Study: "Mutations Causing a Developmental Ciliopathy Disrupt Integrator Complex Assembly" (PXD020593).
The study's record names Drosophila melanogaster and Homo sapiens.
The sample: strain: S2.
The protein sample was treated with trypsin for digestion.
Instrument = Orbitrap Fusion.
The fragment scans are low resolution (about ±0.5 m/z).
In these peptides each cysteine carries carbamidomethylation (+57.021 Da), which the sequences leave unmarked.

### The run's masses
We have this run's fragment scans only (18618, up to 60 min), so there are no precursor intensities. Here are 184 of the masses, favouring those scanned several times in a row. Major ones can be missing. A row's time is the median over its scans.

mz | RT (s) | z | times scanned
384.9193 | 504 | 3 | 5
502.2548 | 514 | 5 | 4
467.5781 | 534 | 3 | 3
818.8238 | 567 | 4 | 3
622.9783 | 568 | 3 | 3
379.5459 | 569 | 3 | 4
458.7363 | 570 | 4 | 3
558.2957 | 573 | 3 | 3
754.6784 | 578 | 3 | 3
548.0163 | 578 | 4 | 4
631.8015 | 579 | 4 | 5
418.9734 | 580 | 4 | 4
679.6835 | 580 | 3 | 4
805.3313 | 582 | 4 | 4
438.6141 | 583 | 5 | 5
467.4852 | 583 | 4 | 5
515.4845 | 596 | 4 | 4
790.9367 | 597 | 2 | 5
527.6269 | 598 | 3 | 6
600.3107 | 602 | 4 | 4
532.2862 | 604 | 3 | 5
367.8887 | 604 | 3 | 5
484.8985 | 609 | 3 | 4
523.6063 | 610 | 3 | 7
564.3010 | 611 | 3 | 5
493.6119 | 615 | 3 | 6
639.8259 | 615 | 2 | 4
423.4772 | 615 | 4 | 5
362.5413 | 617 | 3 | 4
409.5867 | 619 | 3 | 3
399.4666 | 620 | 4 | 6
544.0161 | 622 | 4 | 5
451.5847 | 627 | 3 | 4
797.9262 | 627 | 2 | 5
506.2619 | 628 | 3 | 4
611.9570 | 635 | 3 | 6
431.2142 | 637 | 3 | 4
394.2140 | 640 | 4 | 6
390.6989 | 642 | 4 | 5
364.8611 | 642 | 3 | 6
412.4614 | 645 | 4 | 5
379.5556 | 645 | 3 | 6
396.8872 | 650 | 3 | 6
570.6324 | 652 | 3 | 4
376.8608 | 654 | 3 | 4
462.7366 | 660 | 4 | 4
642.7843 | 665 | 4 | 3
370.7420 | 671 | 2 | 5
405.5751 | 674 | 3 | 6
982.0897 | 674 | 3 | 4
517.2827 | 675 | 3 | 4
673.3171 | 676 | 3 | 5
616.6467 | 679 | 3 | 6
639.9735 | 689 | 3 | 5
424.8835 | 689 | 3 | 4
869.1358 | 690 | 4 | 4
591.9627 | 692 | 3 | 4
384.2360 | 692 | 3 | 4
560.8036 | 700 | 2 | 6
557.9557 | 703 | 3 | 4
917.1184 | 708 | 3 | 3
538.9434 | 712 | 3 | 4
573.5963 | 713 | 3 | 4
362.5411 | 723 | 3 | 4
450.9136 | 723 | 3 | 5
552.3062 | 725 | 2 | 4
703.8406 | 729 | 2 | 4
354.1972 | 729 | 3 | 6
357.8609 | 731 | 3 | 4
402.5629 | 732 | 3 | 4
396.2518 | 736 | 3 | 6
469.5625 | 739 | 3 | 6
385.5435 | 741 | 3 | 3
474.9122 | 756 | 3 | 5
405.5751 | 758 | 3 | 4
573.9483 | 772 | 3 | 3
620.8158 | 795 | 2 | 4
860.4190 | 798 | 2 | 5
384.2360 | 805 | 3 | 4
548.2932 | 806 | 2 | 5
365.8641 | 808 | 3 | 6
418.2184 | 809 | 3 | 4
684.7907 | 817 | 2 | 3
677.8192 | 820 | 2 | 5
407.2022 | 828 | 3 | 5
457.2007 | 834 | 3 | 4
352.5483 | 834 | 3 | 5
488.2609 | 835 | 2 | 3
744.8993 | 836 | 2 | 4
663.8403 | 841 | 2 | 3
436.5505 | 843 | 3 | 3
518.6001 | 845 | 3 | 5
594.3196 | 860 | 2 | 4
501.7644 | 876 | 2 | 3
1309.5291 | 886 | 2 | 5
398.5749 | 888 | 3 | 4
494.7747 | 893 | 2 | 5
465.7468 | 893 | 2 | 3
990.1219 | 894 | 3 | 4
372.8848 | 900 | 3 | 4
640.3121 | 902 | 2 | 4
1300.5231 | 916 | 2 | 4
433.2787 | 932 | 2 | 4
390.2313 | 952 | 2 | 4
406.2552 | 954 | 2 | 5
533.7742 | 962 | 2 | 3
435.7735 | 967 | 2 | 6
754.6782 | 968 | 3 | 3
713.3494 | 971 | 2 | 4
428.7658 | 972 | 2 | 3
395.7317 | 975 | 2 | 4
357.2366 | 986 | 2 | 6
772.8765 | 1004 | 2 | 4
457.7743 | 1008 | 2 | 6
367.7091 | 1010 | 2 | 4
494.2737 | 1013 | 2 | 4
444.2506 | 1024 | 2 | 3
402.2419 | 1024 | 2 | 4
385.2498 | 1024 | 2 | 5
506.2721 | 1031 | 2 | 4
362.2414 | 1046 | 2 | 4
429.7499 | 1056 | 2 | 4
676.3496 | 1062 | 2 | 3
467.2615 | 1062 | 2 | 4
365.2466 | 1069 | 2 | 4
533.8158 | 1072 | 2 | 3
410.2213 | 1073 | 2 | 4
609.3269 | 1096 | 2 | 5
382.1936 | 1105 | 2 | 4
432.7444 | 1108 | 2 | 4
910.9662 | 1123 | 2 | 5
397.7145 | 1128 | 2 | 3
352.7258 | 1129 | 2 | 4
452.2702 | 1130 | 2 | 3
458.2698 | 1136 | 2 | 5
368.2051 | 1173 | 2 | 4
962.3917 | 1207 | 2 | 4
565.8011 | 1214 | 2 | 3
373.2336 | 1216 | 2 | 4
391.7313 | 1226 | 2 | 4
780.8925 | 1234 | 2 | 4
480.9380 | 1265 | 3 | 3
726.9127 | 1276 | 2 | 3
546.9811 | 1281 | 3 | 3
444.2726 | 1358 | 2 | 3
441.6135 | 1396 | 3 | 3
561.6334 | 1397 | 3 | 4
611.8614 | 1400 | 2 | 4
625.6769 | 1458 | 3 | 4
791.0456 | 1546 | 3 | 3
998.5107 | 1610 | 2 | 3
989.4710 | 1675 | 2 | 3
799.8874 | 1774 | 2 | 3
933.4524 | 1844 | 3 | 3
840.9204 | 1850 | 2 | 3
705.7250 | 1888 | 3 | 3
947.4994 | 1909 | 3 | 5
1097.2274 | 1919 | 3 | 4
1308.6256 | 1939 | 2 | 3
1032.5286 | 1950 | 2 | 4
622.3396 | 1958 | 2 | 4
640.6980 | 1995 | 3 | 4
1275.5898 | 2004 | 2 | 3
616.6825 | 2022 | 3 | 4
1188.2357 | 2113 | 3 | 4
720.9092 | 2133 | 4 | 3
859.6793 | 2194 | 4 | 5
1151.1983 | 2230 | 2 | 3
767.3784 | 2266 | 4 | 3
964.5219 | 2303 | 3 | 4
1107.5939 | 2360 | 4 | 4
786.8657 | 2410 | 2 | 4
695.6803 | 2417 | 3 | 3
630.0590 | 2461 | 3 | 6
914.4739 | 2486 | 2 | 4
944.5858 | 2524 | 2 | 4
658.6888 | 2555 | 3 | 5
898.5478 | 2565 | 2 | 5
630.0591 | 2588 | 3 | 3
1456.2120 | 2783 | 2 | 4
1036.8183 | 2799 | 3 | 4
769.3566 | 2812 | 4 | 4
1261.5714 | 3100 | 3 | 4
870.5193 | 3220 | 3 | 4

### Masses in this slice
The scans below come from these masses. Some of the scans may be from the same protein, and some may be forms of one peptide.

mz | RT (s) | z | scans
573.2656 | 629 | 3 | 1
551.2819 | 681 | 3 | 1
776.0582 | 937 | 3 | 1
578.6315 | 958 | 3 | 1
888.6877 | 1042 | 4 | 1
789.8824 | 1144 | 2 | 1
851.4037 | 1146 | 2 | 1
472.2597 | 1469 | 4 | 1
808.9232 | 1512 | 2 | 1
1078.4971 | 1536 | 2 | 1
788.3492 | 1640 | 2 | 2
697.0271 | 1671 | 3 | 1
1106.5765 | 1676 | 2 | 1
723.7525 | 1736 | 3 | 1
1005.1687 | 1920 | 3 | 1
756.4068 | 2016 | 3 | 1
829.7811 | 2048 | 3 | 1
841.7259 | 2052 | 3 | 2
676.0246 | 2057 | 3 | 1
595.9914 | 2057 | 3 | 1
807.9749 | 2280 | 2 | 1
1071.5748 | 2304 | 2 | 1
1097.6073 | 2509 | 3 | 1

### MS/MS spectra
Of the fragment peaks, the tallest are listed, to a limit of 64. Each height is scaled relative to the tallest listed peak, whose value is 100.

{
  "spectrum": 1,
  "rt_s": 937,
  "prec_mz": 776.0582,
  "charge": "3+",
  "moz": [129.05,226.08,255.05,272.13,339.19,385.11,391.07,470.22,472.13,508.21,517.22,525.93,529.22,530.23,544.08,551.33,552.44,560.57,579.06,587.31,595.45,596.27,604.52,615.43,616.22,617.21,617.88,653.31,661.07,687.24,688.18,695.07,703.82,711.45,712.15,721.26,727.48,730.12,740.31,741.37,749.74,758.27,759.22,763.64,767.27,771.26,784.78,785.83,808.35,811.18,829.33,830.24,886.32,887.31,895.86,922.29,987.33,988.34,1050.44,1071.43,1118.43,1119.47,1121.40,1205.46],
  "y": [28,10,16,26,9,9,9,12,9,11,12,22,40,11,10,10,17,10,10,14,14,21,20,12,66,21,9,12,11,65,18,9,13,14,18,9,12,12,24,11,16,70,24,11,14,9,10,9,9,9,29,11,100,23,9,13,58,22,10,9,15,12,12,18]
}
Assignment: KPLGPNNSNQASMTGAAASGSLPR
Match probability: 0.99
Other contenders: none found
From: CLIP-associating protein (chb, Q9NBD7)
Assignments: 226.08 = b2, 255.05 = y2-17, 272.13 = y2, 339.19 = b3, 385.11 = y3, 472.13 = y4, 525.93 = b10(2+), 529.22 = y5, 530.23 = y5 M+1, 616.22 = y6, 617.21 = y6 M+1, 687.24 = y7, 688.18 = y7 M+1, 721.26 = b7, 740.31 = y8-18 or b15-18(2+), 749.74 = b15(2+), 758.27 = y8, 759.22 = y8 M+1, 784.78 = b16(2+), 808.35 = b8, 829.33 = y9, 830.24 = y9 M+1, 886.32 = y10, 887.31 = y10 M+1, 922.29 = b9, 987.33 = y11, 988.34 = y11 M+1, 1050.44 = b10, 1118.43 = y12, 1119.47 = y12 M+1, 1121.40 = b11, 1205.46 = y13

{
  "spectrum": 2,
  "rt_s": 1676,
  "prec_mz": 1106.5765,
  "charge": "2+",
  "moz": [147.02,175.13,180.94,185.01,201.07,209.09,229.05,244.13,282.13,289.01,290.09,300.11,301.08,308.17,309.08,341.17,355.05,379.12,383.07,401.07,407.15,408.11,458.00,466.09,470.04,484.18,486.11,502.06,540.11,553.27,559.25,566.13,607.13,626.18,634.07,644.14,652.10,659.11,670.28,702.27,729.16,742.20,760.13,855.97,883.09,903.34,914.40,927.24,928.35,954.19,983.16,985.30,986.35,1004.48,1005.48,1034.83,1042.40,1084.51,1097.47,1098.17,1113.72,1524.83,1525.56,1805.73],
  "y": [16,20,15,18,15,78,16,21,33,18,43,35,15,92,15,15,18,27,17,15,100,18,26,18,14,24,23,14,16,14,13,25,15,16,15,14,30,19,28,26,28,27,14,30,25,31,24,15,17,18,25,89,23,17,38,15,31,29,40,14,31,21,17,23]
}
Assignment: HAVVPCYGLTEAPDISTIIR
Match probability: 0.99
Other contenders: none found
From: RNA helicase (fs(1)Yb, A0A075BHV8)
Assignments: 175.13 = y1, 180.94 = a2, 209.09 = b2, 290.09 = b3-18, 308.17 = b3, 379.12 = a4, 383.07 = y3-18, 401.07 = y3, 407.15 = b4, 408.11 = b4 M+1, 484.18 = y4-18, 486.11 = b5-18, 502.06 = y4, 702.27 = y6, 855.97 = b16(2+), 903.34 = y16(2+), 914.40 = y8, 985.30 = y9, 986.35 = y9 M+1, 1097.47 = precursor-18(2+), 1805.73 = y16

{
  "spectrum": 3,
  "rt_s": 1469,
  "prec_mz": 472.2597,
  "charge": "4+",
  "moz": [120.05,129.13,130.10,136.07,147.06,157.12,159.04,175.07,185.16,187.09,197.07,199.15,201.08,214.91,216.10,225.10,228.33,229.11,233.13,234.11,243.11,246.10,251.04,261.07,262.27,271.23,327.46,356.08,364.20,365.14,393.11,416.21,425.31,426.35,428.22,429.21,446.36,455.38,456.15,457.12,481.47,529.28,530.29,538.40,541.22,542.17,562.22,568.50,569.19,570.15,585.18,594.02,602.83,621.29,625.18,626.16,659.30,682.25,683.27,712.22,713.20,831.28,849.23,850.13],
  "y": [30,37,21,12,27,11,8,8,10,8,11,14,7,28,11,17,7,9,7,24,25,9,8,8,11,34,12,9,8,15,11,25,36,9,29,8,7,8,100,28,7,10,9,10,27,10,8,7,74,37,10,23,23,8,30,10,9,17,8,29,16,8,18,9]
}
Assignment: LRGEILELIHSPYMSK
Match probability: 0.99
Other contenders: none found
From: Zinc finger protein ZIPIC (ZIPIC, Q9VAB8)
Assignments: 136.07 = imm Y, 147.06 = y1, 234.11 = y2, 365.14 = y3, 425.31 = y7(2+), 456.15 = b4, 457.12 = b4 M+1, 538.40 = y9(2+), 541.22 = a5, 569.19 = b5, 570.15 = b5 M+1, 602.83 = y10(2+), 625.18 = y5, 626.16 = y5 M+1, 659.30 = y11(2+), 682.25 = b6, 683.27 = b6 M+1, 712.22 = y6, 713.20 = y6 M+1, 831.28 = y7-18, 849.23 = y7, 850.13 = y7 M+1

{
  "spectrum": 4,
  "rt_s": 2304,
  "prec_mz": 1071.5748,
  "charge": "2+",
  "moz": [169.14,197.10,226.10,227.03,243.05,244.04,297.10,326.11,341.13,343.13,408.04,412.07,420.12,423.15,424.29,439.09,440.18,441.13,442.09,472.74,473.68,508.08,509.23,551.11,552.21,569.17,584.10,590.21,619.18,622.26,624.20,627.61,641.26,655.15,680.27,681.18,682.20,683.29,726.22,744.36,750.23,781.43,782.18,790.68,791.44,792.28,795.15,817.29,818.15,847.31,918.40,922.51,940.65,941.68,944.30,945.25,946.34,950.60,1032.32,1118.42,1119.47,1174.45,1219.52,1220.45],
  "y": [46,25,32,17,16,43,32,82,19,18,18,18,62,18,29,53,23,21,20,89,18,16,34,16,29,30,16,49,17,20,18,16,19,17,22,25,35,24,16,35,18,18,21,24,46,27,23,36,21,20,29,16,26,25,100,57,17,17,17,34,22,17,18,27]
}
Assignment: DQPVELLQTSLTNLGICIK
Match probability: 0.99
Other contenders: none found
From: CLIP-associating protein (chb, Q9NBD7)
Assignments: 243.05 = y2-17, 244.04 = b2, 341.13 = b3, 412.07 = a4, 420.12 = y3, 423.15 = b4-17, 551.11 = b5-18, 552.21 = b5-17, 569.17 = b5, 590.21 = y5, 682.20 = b6, 817.29 = y7, 818.15 = y7 M+1, 918.40 = y8, 1118.42 = y10, 1119.47 = y10 M+1, 1219.52 = y11

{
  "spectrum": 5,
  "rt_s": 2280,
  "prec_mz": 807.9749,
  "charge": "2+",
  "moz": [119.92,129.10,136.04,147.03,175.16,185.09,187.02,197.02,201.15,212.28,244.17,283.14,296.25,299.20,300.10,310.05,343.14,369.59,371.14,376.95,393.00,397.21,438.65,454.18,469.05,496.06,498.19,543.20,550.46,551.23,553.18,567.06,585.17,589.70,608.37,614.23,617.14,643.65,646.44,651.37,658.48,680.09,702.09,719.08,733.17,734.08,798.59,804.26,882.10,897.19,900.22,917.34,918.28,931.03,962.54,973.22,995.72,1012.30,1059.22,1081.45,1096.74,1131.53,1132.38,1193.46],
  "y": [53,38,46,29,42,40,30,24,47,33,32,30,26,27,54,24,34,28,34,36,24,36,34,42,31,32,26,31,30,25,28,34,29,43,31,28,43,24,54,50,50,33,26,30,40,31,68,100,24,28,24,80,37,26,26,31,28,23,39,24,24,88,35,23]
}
Assignment: LDALATLLASTALSVR
Match probability: 0.98
Other contenders: none found
From: Uncharacterized protein, isoform E (AAF47782, B7Z0B2)
Assignments: 175.16 = y1, 201.15 = a2, 300.10 = b3, 585.17 = b6, 646.44 = y6, 658.48 = y13(2+), 733.17 = y7, 798.59 = precursor-18(2+), 804.26 = y8, 917.34 = y9, 918.28 = y9 M+1, 1131.53 = y11, 1132.38 = y11 M+1

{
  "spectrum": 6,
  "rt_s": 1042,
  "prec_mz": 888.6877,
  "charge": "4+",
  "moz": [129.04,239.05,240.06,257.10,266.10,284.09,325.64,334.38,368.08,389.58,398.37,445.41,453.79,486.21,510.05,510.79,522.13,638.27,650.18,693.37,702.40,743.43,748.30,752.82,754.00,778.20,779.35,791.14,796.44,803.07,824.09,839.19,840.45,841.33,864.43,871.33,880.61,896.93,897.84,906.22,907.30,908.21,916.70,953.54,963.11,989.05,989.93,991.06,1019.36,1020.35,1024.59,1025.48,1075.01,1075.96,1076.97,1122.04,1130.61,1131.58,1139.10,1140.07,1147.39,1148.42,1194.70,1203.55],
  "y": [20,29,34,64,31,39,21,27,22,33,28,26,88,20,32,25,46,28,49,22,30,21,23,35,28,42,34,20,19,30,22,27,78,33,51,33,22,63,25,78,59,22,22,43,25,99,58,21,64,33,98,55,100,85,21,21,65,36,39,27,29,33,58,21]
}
Assignment: HQQQQQQLQQQTAALLGQHEQHVTNYAMHK
Match probability: 0.99
Other contenders: none found
From: Box A-binding factor (srp, P52172)
Assignments: 129.04 = y1-18, 266.10 = b2 or y2-18, 284.09 = y2, 325.64 = b5(2+), 389.58 = b6(2+), 453.79 = b7(2+), 486.21 = y4, 522.13 = b4, 638.27 = b10(2+), 650.18 = b5, 702.40 = b11(2+), 752.82 = b12(2+), 778.20 = b6, 824.09 = b14(2+), 840.45 = y14(2+), 864.43 = y7, 880.61 = b15(2+), 896.93 = y15(2+), 906.22 = b7, 953.54 = y16(2+), 989.05 = y17(2+), 1019.36 = b8, 1020.35 = b8 M+1, 1024.59 = y18(2+), 1075.01 = y19(2+), 1139.10 = y20(2+), 1147.39 = b9, 1203.55 = y21(2+)

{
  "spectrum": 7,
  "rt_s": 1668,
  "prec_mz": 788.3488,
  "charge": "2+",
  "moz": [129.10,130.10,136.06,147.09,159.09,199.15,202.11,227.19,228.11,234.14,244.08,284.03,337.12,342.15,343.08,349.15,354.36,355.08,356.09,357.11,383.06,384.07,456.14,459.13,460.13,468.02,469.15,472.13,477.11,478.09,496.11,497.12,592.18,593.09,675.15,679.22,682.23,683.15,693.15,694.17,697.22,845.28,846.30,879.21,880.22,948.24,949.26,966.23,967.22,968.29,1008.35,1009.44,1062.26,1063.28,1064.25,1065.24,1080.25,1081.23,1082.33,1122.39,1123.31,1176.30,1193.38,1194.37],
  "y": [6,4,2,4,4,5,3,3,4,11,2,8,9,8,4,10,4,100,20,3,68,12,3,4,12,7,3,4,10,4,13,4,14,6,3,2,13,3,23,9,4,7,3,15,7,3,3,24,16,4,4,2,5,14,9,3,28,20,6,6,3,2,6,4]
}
Assignment: none found

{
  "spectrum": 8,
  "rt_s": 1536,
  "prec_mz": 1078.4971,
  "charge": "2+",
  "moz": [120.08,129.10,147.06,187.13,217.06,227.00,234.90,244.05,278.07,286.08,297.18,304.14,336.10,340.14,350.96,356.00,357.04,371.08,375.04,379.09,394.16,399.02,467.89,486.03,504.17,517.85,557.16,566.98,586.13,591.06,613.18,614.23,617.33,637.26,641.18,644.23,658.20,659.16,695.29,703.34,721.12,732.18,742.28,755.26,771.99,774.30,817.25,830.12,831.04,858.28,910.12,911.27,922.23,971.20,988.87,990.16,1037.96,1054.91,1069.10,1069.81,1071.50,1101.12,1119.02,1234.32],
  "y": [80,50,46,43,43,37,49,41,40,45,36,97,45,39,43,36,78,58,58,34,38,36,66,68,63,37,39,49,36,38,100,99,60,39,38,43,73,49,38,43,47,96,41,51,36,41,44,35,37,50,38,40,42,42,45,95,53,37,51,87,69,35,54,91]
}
Assignment: FSSVTVSTIDEEEDEIEAR
Match probability: 0.90
Other contenders: none found
From: STING ER exit protein (Steep1, Q9V412)
Assignments: 234.90 = b2, 375.04 = y3, 617.33 = y5, 732.18 = y6, 922.23 = b9, 990.16 = y8, 1069.10 = precursor-18(2+), 1234.32 = y10

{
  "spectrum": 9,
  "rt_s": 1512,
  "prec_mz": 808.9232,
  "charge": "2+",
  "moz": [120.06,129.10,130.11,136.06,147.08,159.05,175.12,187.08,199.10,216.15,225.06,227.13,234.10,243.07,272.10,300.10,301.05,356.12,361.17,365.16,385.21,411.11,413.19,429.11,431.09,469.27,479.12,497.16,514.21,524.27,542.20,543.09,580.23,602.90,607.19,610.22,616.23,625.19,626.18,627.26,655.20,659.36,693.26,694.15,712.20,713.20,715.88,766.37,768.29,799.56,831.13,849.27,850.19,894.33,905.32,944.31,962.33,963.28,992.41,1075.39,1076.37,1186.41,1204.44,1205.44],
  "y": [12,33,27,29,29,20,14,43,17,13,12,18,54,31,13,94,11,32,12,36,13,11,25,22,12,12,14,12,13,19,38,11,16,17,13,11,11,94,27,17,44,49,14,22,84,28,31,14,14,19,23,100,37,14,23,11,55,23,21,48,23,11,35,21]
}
Relative to scan 3, this peptide measures about 269.18 Da lighter. The peaks in common include scan 3's y1, y2, y3, y5, y6, y7, y10(2+) and y11(2+). Shifted by that mass: that scan's b4 to 187.08 (b2 here), b5 to 300.10 (b3 here), b6 to 413.19 (b4 here).
Assignment: GEILELIHSPYMSK
Match probability: 0.99
Other contenders: none found
From: Zinc finger protein ZIPIC (ZIPIC, Q9VAB8)
Assignments: 129.10 = y1-18, 136.06 = imm Y, 147.08 = y1, 159.05 = a2, 187.08 = b2, 234.10 = y2, 272.10 = a3, 300.10 = b3, 365.16 = y3, 385.21 = a4, 413.19 = b4, 514.21 = a5, 524.27 = b5-18, 542.20 = b5, 543.09 = b5 M+1, 602.90 = y10(2+), 607.19 = y5-18, 625.19 = y5, 626.18 = y5 M+1, 655.20 = b6, 659.36 = y11(2+), 694.15 = y6-18, 712.20 = y6, 713.20 = y6 M+1, 715.88 = y12(2+), 768.29 = b7, 849.27 = y7, 850.19 = y7 M+1, 905.32 = b8, 944.31 = y8-18, 962.33 = y8, 963.28 = y8 M+1, 992.41 = b9, 1075.39 = y9, 1076.37 = y9 M+1, 1186.41 = y10-18, 1204.44 = y10, 1205.44 = y10 M+1

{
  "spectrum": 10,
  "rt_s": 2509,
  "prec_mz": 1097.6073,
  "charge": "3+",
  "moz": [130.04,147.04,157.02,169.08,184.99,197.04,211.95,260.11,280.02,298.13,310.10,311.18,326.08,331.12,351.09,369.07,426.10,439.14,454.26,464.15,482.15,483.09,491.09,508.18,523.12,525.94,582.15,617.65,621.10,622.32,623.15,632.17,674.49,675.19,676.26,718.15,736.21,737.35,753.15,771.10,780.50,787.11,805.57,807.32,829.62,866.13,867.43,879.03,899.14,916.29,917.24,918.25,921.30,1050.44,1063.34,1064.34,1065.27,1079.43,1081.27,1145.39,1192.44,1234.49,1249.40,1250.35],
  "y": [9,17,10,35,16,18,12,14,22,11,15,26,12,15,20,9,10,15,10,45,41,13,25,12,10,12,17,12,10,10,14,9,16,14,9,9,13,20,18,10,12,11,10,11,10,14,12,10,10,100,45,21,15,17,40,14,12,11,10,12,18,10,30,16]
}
Assignment: IAPSLPLDLSINIVNPVIATGEFPTNLCAIK
Match probability: 0.99
Other contenders: none found
From: CLIP-associating protein (chb, Q9NBD7)
Assignments: 147.04 = y1, 157.02 = a2, 184.99 = b2, 260.11 = y2, 331.12 = y3, 351.09 = b4-18, 369.07 = b4, 464.15 = b5-18, 482.15 = b5, 483.09 = b5 M+1, 491.09 = y4, 718.15 = y6, 807.32 = b8, 829.62 = b16(2+), 866.13 = y16(2+), 879.03 = b17(2+), 916.29 = y8, 917.24 = y8 M+1, 1050.44 = b21(2+), 1063.34 = y9, 1064.34 = y9 M+1, 1192.44 = y10, 1234.49 = b12, 1249.40 = y11, 1250.35 = y11 M+1

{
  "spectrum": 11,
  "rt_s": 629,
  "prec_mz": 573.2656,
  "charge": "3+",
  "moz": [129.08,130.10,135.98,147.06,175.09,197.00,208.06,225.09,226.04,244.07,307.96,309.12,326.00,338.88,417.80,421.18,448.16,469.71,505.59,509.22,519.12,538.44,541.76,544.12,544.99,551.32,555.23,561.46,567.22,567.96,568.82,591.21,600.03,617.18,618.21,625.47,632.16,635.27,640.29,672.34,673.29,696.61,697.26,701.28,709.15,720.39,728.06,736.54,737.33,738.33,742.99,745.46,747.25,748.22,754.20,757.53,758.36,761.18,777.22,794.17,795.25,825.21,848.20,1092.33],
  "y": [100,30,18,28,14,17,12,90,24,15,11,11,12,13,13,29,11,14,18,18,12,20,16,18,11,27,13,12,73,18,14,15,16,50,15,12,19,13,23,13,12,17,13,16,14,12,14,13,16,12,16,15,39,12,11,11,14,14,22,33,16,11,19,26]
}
Assignment: SHTGDKPFACPVCNK
Match probability: 0.99
Other contenders: none found
From: Zinc finger protein ZIPIC (ZIPIC, Q9VAB8)
Assignments: 129.08 = y1-18, 147.06 = y1, 197.00 = a2, 225.09 = b2, 244.07 = y2-17, 307.96 = b3-18, 326.00 = b3, 421.18 = y3, 551.32 = b10(2+), 567.22 = precursor-18(3+), 617.18 = y5, 618.21 = y5 M+1, 696.61 = y12(2+), 720.39 = b13-18(2+), 747.25 = y13(2+), 777.22 = y6, 848.20 = y7, 1092.33 = y9

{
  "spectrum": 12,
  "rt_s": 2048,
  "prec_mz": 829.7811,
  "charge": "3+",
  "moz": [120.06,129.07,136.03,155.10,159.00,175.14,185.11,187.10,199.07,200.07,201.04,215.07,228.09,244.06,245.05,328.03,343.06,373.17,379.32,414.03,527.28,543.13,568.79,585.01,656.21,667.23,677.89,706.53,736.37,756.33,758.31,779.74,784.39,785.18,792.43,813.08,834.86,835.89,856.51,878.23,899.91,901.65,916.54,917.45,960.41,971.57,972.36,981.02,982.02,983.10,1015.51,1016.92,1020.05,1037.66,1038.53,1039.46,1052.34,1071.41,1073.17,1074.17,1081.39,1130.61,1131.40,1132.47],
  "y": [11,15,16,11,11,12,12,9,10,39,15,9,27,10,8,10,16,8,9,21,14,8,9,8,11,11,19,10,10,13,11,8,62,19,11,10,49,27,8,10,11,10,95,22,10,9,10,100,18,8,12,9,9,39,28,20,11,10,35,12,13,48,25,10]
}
Assignment: NIDALEYTGGVPFEVLRPVLER
Match probability: 0.99
Other contenders: none found
From: Transcription elongation factor B polypeptide 3 (EloA, Q9VCP0)
Assignments: 120.06 = imm F, 136.03 = imm Y, 175.14 = y1, 200.07 = a2, 228.09 = b2, 343.06 = b3, 414.03 = b4, 527.28 = b5, 656.21 = b6, 677.89 = y11(2+), 756.33 = y13(2+), 784.39 = y14(2+), 834.86 = y15(2+), 916.54 = y16(2+), 960.41 = b9-17, 981.02 = y17(2+), 1037.66 = y18(2+), 1073.17 = y19(2+), 1130.61 = y20(2+)

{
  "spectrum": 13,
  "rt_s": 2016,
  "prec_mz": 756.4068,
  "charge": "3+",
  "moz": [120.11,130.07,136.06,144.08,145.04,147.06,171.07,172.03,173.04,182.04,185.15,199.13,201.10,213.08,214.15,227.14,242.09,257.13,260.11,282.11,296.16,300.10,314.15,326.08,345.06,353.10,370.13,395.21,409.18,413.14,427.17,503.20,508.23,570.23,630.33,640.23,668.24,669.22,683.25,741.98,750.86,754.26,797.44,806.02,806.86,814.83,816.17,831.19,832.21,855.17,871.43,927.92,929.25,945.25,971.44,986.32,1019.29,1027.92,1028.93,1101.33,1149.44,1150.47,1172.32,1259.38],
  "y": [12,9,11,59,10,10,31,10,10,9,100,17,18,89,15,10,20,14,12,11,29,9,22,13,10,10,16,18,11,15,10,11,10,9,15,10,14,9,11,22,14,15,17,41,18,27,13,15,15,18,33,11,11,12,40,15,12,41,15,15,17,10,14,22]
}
Assignment: VLLSLIQQISADMTNHNELK
Match probability: 0.99
Other contenders: none found
From: Enhancer of mRNA-decapping protein 4 homolog (Ge-1, Q9VKK1)
Assignments: 147.06 = y1, 185.15 = a2, 213.08 = b2, 242.09 = y2-18, 260.11 = y2, 326.08 = b3, 395.21 = b4-18, 413.14 = b4, 503.20 = y4, 508.23 = b5-18, 630.33 = y11(2+), 640.23 = y5, 750.86 = y13(2+), 754.26 = y6, 814.83 = y14(2+) or b15(2+), 855.17 = y7, 871.43 = y15(2+), 927.92 = y16(2+), 971.44 = y17(2+), 986.32 = y8, 1027.92 = y18(2+), 1101.33 = y9, 1172.32 = y10, 1259.38 = y11

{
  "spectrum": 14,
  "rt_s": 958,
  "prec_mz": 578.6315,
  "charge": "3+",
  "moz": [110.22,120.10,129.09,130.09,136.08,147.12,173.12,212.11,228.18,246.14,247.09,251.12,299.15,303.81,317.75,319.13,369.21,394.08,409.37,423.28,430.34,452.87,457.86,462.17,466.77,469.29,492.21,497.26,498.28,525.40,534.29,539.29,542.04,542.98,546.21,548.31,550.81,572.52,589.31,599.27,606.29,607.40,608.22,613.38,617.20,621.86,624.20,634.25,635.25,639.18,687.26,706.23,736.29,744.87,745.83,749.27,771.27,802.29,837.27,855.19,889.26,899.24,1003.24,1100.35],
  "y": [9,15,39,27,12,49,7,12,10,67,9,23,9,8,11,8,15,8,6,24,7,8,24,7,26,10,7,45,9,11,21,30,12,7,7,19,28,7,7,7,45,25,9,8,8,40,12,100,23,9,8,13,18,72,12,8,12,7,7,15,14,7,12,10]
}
Assignment: RLVQHPNSYFMDVK
Match probability: 0.99
Other contenders: none found
From: 40S ribosomal protein S27 (RpS27, Q9VBU9)
Assignments: 120.10 = imm F, 129.09 = a1 or y1-18, 136.08 = imm Y, 147.12 = y1, 228.18 = y2-18, 246.14 = y2, 317.75 = b5(2+), 369.21 = b3, 423.28 = b7(2+), 457.86 = b8-18(2+), 466.77 = b8(2+), 469.29 = a4, 492.21 = y4, 497.26 = b4, 498.28 = b4 M+1, 539.29 = b9-18(2+), 548.31 = b9(2+), 550.81 = y9(2+), 606.29 = a5, 621.86 = b10(2+), 634.25 = b5, 635.25 = b5 M+1, 639.18 = y5, 687.26 = b11(2+), 736.29 = b12-17(2+) or b12-18(2+), 744.87 = b12(2+), 802.29 = y6, 889.26 = y7, 1100.35 = y9

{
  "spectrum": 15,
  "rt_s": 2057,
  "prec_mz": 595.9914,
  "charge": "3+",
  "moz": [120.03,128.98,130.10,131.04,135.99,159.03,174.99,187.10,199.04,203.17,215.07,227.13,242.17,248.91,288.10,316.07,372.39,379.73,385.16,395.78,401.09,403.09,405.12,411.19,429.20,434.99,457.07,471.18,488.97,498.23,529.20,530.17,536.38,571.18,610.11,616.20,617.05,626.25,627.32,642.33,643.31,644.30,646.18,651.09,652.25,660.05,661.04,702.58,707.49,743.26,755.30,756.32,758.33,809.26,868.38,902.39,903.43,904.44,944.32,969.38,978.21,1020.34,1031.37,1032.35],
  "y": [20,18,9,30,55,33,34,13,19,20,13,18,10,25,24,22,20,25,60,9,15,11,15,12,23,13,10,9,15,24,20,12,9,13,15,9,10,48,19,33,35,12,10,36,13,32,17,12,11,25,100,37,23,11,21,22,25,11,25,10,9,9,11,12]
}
Assignment: MALILDCTLEQLPLR
Match probability: 0.99
Other contenders: none found
From: STING ER exit protein (Steep1, Q9V412)
Assignments: 174.99 = y1, 288.10 = y2, 316.07 = b3, 385.16 = y3, 429.20 = b4, 434.99 = y7(2+), 498.23 = y4, 626.25 = y5, 627.32 = y5 M+1, 755.30 = y6, 756.32 = y6 M+1, 868.38 = y7, 969.38 = y8, 1031.37 = b9

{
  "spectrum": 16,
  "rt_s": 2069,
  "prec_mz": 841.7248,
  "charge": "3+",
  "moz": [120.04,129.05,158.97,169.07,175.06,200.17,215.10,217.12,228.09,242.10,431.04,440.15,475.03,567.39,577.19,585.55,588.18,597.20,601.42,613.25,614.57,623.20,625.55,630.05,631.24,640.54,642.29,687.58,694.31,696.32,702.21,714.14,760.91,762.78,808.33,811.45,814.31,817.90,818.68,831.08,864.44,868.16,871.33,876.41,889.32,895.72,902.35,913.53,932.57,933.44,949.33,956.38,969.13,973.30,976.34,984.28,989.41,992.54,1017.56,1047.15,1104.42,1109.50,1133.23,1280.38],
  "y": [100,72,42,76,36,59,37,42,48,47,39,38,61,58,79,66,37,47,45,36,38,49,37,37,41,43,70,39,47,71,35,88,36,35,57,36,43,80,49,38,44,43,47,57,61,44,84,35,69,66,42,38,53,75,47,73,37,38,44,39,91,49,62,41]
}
Assignment: APFDDIETIIQFCASTHWSER
Match probability: 0.99
Other contenders: none found
From: CLIP-associating protein (chb, Q9NBD7)
Assignments: 120.04 = imm F, 158.97 = imm W, 169.07 = b2, 175.06 = y1, 431.04 = b4, 577.19 = y4, 714.14 = y5, 811.45 = b14(2+), 817.90 = y13(2+), 871.33 = b8-18, 889.32 = b8, 902.35 = y7, 973.30 = y8, 989.41 = y16(2+), 1047.15 = y17(2+), 1104.42 = y18(2+), 1280.38 = y10

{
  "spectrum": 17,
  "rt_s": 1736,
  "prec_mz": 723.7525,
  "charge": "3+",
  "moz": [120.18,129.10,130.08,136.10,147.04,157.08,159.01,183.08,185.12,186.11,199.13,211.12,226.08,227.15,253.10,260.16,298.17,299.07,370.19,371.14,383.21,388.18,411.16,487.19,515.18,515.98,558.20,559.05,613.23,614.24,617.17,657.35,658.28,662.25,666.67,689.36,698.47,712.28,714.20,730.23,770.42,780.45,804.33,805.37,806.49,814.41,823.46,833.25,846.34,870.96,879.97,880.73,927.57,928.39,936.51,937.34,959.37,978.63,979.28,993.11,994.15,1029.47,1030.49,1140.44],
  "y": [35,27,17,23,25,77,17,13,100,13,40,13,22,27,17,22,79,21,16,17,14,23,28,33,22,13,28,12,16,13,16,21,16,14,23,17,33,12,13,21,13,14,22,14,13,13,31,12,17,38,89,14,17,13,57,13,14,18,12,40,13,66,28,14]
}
Assignment: ALLILSYHTQPQFVAVQLK
Match probability: 0.99
Other contenders: none found
From: CLIP-associating protein (chb, Q9NBD7)
Assignments: 120.18 = imm F, 129.10 = y1-18, 136.10 = imm Y, 147.04 = y1, 157.08 = a2, 185.12 = b2, 260.16 = y2, 298.17 = b3, 370.19 = y3-18, 371.14 = y3-17, 383.21 = a4, 388.18 = y3, 411.16 = b4, 487.19 = y4, 515.18 = y9(2+), 558.20 = y5, 559.05 = y5 M+1, 657.35 = y6, 698.47 = y12(2+), 804.33 = y7, 805.37 = y7 M+1, 823.46 = y14(2+), 879.97 = y15(2+), 936.51 = y16(2+), 993.11 = y17(2+), 1029.47 = y9, 1030.49 = y9 M+1, 1140.44 = b10

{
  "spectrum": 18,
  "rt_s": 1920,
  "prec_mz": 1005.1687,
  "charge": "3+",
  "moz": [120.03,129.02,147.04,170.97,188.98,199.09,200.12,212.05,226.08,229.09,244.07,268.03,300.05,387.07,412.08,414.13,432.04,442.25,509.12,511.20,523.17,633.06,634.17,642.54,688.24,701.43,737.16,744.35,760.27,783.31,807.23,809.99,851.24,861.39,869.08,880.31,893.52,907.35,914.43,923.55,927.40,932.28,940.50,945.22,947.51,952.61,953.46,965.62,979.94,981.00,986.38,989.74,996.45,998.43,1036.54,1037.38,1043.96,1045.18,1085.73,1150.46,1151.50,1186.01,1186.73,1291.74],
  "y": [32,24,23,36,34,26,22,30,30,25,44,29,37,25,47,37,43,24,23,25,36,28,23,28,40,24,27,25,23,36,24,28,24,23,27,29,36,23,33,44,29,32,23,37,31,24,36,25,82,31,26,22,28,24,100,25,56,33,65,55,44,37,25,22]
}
Assignment: TSENPNAEVLLNLMNNTLIEDREQQK
Match probability: 0.99
Other contenders: none found
From: Enhancer of mRNA-decapping protein 4 homolog (Ge-1, Q9VKK1)
Assignments: 129.02 = y1-18, 147.04 = y1, 170.97 = b2-18, 188.98 = b2, 300.05 = b3-18, 432.04 = b4, 511.20 = b5-18, 523.17 = y8(2+), 688.24 = y5, 744.35 = y12(2+), 809.99 = y13(2+), 861.39 = y22(3+), 869.08 = b16-18(2+), 923.55 = y15(2+), 932.28 = y7, 979.94 = y16(2+), 1036.54 = y17(2+), 1085.73 = y18(2+), 1150.46 = y19(2+) or b11-18, 1186.01 = y20(2+), 1291.74 = y22(2+)

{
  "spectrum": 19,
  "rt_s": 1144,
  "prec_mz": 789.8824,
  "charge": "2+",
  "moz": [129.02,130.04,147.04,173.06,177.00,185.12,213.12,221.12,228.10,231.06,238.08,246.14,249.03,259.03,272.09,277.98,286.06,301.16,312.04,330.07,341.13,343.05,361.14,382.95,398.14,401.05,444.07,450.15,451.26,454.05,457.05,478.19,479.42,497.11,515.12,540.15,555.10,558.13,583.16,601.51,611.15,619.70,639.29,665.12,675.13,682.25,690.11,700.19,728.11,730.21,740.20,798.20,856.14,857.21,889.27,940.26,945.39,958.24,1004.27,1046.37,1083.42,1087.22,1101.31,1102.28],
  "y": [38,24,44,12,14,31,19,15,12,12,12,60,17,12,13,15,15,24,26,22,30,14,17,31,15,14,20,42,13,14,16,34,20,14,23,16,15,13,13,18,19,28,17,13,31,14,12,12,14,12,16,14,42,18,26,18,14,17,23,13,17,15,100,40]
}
Relative to scan 14, this peptide measures about 155.12 Da lighter. Recurring here: scan 14's y1, y2, y5 and y7.
Assignment: LVQHPN[+0.9840]SYFMDVK
Match probability: 0.98
Other contenders: none found
From: 40S ribosomal protein S27 (RpS27, Q9VBU9)
Assignments: 129.02 = y1-18, 147.04 = y1, 185.12 = a2, 213.12 = b2, 228.10 = y2-18, 246.14 = y2, 341.13 = b3, 361.14 = y3, 478.19 = b4, 558.13 = b5-17, 619.70 = y10(2+), 639.29 = y5, 889.27 = y7, 940.26 = b8, 1004.27 = y8, 1083.42 = y9-18, 1101.31 = y9, 1102.28 = y9 M+1

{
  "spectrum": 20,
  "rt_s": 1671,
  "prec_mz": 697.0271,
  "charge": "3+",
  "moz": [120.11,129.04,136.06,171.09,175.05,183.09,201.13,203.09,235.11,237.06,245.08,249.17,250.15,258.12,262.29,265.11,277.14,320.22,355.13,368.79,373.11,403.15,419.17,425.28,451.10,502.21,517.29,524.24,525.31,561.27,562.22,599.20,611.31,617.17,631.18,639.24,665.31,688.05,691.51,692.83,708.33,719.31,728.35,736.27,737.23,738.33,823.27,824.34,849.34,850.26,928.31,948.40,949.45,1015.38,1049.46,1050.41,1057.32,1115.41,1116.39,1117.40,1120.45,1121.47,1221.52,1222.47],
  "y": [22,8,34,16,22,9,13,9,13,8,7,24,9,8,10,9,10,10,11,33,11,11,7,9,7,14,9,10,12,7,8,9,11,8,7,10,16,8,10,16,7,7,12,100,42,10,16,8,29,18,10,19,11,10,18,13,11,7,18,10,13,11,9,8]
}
Assignment: LGSDFNAYTATVLPHVIDR
Match probability: 0.99
Other contenders: none found
From: CLIP-associating protein (chb, Q9NBD7)
Assignments: 120.11 = imm F, 136.06 = imm Y, 171.09 = b2, 175.05 = y1, 258.12 = b3, 320.22 = y5(2+), 355.13 = b4-18, 368.79 = y6(2+), 373.11 = b4, 403.15 = y3, 425.28 = y7(2+), 502.21 = y4, 525.31 = y9(2+), 561.27 = y10(2+), 562.22 = b11-18(2+), 611.31 = y11(2+) or y16(3+), 617.17 = b6-17, 639.24 = y5, 692.83 = y12(2+), 728.35 = y13(2+), 736.27 = y6, 737.23 = y6 M+1, 849.34 = y7, 948.40 = y8, 949.45 = y8 M+1, 1049.46 = y9, 1050.41 = y9 M+1, 1120.45 = y10, 1121.47 = y10 M+1, 1221.52 = y11

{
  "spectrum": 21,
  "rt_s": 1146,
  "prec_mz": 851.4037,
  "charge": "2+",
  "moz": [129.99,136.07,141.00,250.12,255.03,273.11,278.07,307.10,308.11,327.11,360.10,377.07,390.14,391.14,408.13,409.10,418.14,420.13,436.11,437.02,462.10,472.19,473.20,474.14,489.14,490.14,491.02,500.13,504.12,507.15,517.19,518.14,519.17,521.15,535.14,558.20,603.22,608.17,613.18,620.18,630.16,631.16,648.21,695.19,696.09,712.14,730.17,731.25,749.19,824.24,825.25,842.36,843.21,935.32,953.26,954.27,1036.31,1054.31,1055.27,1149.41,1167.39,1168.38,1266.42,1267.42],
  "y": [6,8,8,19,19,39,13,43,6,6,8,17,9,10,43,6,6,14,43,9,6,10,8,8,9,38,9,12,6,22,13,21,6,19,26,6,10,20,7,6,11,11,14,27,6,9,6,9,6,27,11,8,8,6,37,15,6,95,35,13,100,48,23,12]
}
Assignment: GTNYVLTEESSTICK
Match probability: 0.99
Other contenders: none found
From: Zinc finger protein ZIPIC (ZIPIC, Q9VAB8)
Assignments: 129.99 = y1-17, 136.07 = imm Y, 141.00 = b2-18, 255.03 = b3-18, 273.11 = b3, 307.10 = y2, 408.13 = a4, 418.14 = b4-18, 420.13 = y3, 436.11 = b4, 437.02 = b4 M+1, 504.12 = y4-17, 507.15 = a5, 517.19 = b5-18, 518.14 = b5-17, 519.17 = b5-17 M+1, 521.15 = y4, 535.14 = b5, 608.17 = y5, 620.18 = a6, 630.16 = b6-18, 648.21 = b6, 695.19 = y6, 696.09 = y6 M+1, 731.25 = b7-18, 749.19 = b7, 824.24 = y7, 825.25 = y7 M+1, 842.36 = precursor-18(2+), 935.32 = y8-18, 953.26 = y8, 954.27 = y8 M+1, 1036.31 = y9-18, 1054.31 = y9, 1055.27 = y9 M+1, 1149.41 = y10-18, 1167.39 = y10, 1168.38 = y10 M+1, 1266.42 = y11, 1267.42 = y11 M+1

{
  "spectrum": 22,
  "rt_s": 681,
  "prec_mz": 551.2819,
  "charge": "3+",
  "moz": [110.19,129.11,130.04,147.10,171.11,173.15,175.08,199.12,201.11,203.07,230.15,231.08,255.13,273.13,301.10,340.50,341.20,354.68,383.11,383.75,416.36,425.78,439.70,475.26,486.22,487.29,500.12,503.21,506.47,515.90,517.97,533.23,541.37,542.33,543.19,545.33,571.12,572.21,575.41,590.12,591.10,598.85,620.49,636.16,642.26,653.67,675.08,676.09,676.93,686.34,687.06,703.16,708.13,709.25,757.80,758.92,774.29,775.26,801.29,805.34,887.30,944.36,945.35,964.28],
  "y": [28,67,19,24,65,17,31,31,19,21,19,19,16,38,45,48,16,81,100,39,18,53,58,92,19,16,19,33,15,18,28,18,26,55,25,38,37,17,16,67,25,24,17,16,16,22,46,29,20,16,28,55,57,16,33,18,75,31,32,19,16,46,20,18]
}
Assignment: none found

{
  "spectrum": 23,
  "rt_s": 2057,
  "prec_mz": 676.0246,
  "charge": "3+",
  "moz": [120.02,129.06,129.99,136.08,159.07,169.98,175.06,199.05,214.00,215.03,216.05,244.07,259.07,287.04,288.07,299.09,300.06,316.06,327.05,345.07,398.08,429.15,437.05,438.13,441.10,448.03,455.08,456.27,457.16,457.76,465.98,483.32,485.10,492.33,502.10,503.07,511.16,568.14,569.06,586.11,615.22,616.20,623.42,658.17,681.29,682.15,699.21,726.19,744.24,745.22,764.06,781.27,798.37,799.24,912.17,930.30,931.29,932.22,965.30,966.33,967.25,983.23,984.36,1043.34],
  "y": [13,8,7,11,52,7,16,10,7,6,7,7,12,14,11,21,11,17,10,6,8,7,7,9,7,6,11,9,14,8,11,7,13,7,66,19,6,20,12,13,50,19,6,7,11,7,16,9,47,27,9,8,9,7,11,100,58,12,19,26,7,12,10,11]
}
Assignment: ENTQLLVNAIWELPTER
Match probability: 0.99
Other contenders: none found
From: Ribosome biogenesis regulatory protein (CG32409, Q8MR24)
Assignments: 159.07 = imm W, 175.06 = y1, 216.05 = a2, 244.07 = b2, 287.04 = y2-17, 327.05 = b3-18, 345.07 = b3, 455.08 = b4-18, 483.32 = b9-18(2+), 485.10 = y4-17, 492.33 = b9(2+), 502.10 = y4, 503.07 = y4 M+1, 568.14 = b5-18, 586.11 = b5, 615.22 = y5, 616.20 = y5 M+1, 681.29 = b6-18, 699.21 = b6, 726.19 = y6-18, 744.24 = y6, 745.22 = y6 M+1, 781.27 = b7-17, 798.37 = b7, 930.30 = y7, 931.29 = y7 M+1, 966.33 = b9-17, 967.25 = b9-17 M+1, 983.23 = b9, 984.36 = b9 M+1, 1043.34 = y8

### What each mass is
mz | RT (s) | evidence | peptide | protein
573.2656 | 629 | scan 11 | SHTGDKPFACPVCNK | ZIPIC
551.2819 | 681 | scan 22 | unassigned | -
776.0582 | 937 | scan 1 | KPLGPNNSNQASMTGAAASGSLPR | chb
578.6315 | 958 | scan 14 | RLVQHPNSYFMDVK | RpS27
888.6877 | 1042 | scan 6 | HQQQQQQLQQQTAALLGQHEQHVTNYAMHK | srp
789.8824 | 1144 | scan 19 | LVQHPN[+0.9840]SYFMDVK | RpS27
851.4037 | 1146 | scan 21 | GTNYVLTEESSTICK | ZIPIC
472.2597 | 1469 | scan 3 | LRGEILELIHSPYMSK | ZIPIC
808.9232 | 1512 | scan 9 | GEILELIHSPYMSK | ZIPIC
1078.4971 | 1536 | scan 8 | FSSVTVSTIDEEEDEIEAR | Steep1
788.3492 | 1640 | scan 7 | unassigned | -
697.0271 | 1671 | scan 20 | LGSDFNAYTATVLPHVIDR | chb
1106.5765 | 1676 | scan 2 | HAVVPCYGLTEAPDISTIIR | fs(1)Yb
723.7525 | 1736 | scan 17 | ALLILSYHTQPQFVAVQLK | chb
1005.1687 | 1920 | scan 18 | TSENPNAEVLLNLMNNTLIEDREQQK | Ge-1
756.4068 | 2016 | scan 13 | VLLSLIQQISADMTNHNELK | Ge-1
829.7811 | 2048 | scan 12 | NIDALEYTGGVPFEVLRPVLER | EloA
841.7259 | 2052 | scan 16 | APFDDIETIIQFCASTHWSER | chb
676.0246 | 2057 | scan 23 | ENTQLLVNAIWELPTER | Ribosome biogenesis regulatory protein (Q8MR24)
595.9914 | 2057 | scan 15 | MALILDCTLEQLPLR | Steep1
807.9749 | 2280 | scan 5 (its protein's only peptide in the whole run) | LDALATLLASTALSVR | Uncharacterized protein, isoform E (B7Z0B2) (rests on one peptide)
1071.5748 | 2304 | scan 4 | DQPVELLQTSLTNLGICIK | chb
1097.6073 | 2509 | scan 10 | IAPSLPLDLSINIVNPVIATGEFPTNLCAIK | chb

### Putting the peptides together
- Scans 1, 4, 10, 16, 17 and 20: 6 peptides of CLIP-associating protein (chb, Q9NBD7). These scans cover residues 80-98, 346-364, 606-629, 835-855, 1263-1281 and 1363-1393 of its 1491 residues.
- Scans 3, 9, 11 and 21: 4 peptides of Zinc finger protein ZIPIC (ZIPIC, Q9VAB8). These scans cover residues 38-52, 71-86 and 390-404 of its 457 residues.
- Scans 8 and 15: 2 peptides of STING ER exit protein (Steep1, Q9V412). These scans cover residues 36-50 and 179-197 of its 247 residues.
- Scans 13 and 18: 2 peptides of Enhancer of mRNA-decapping protein 4 homolog (Ge-1, Q9VKK1). These scans cover residues 706-731 and 1271-1290 of its 1354 residues.
- Scans 14 and 19: 2 peptides of 40S ribosomal protein S27 (RpS27, Q9VBU9). These scans cover residues 23-36 of its 84 residues.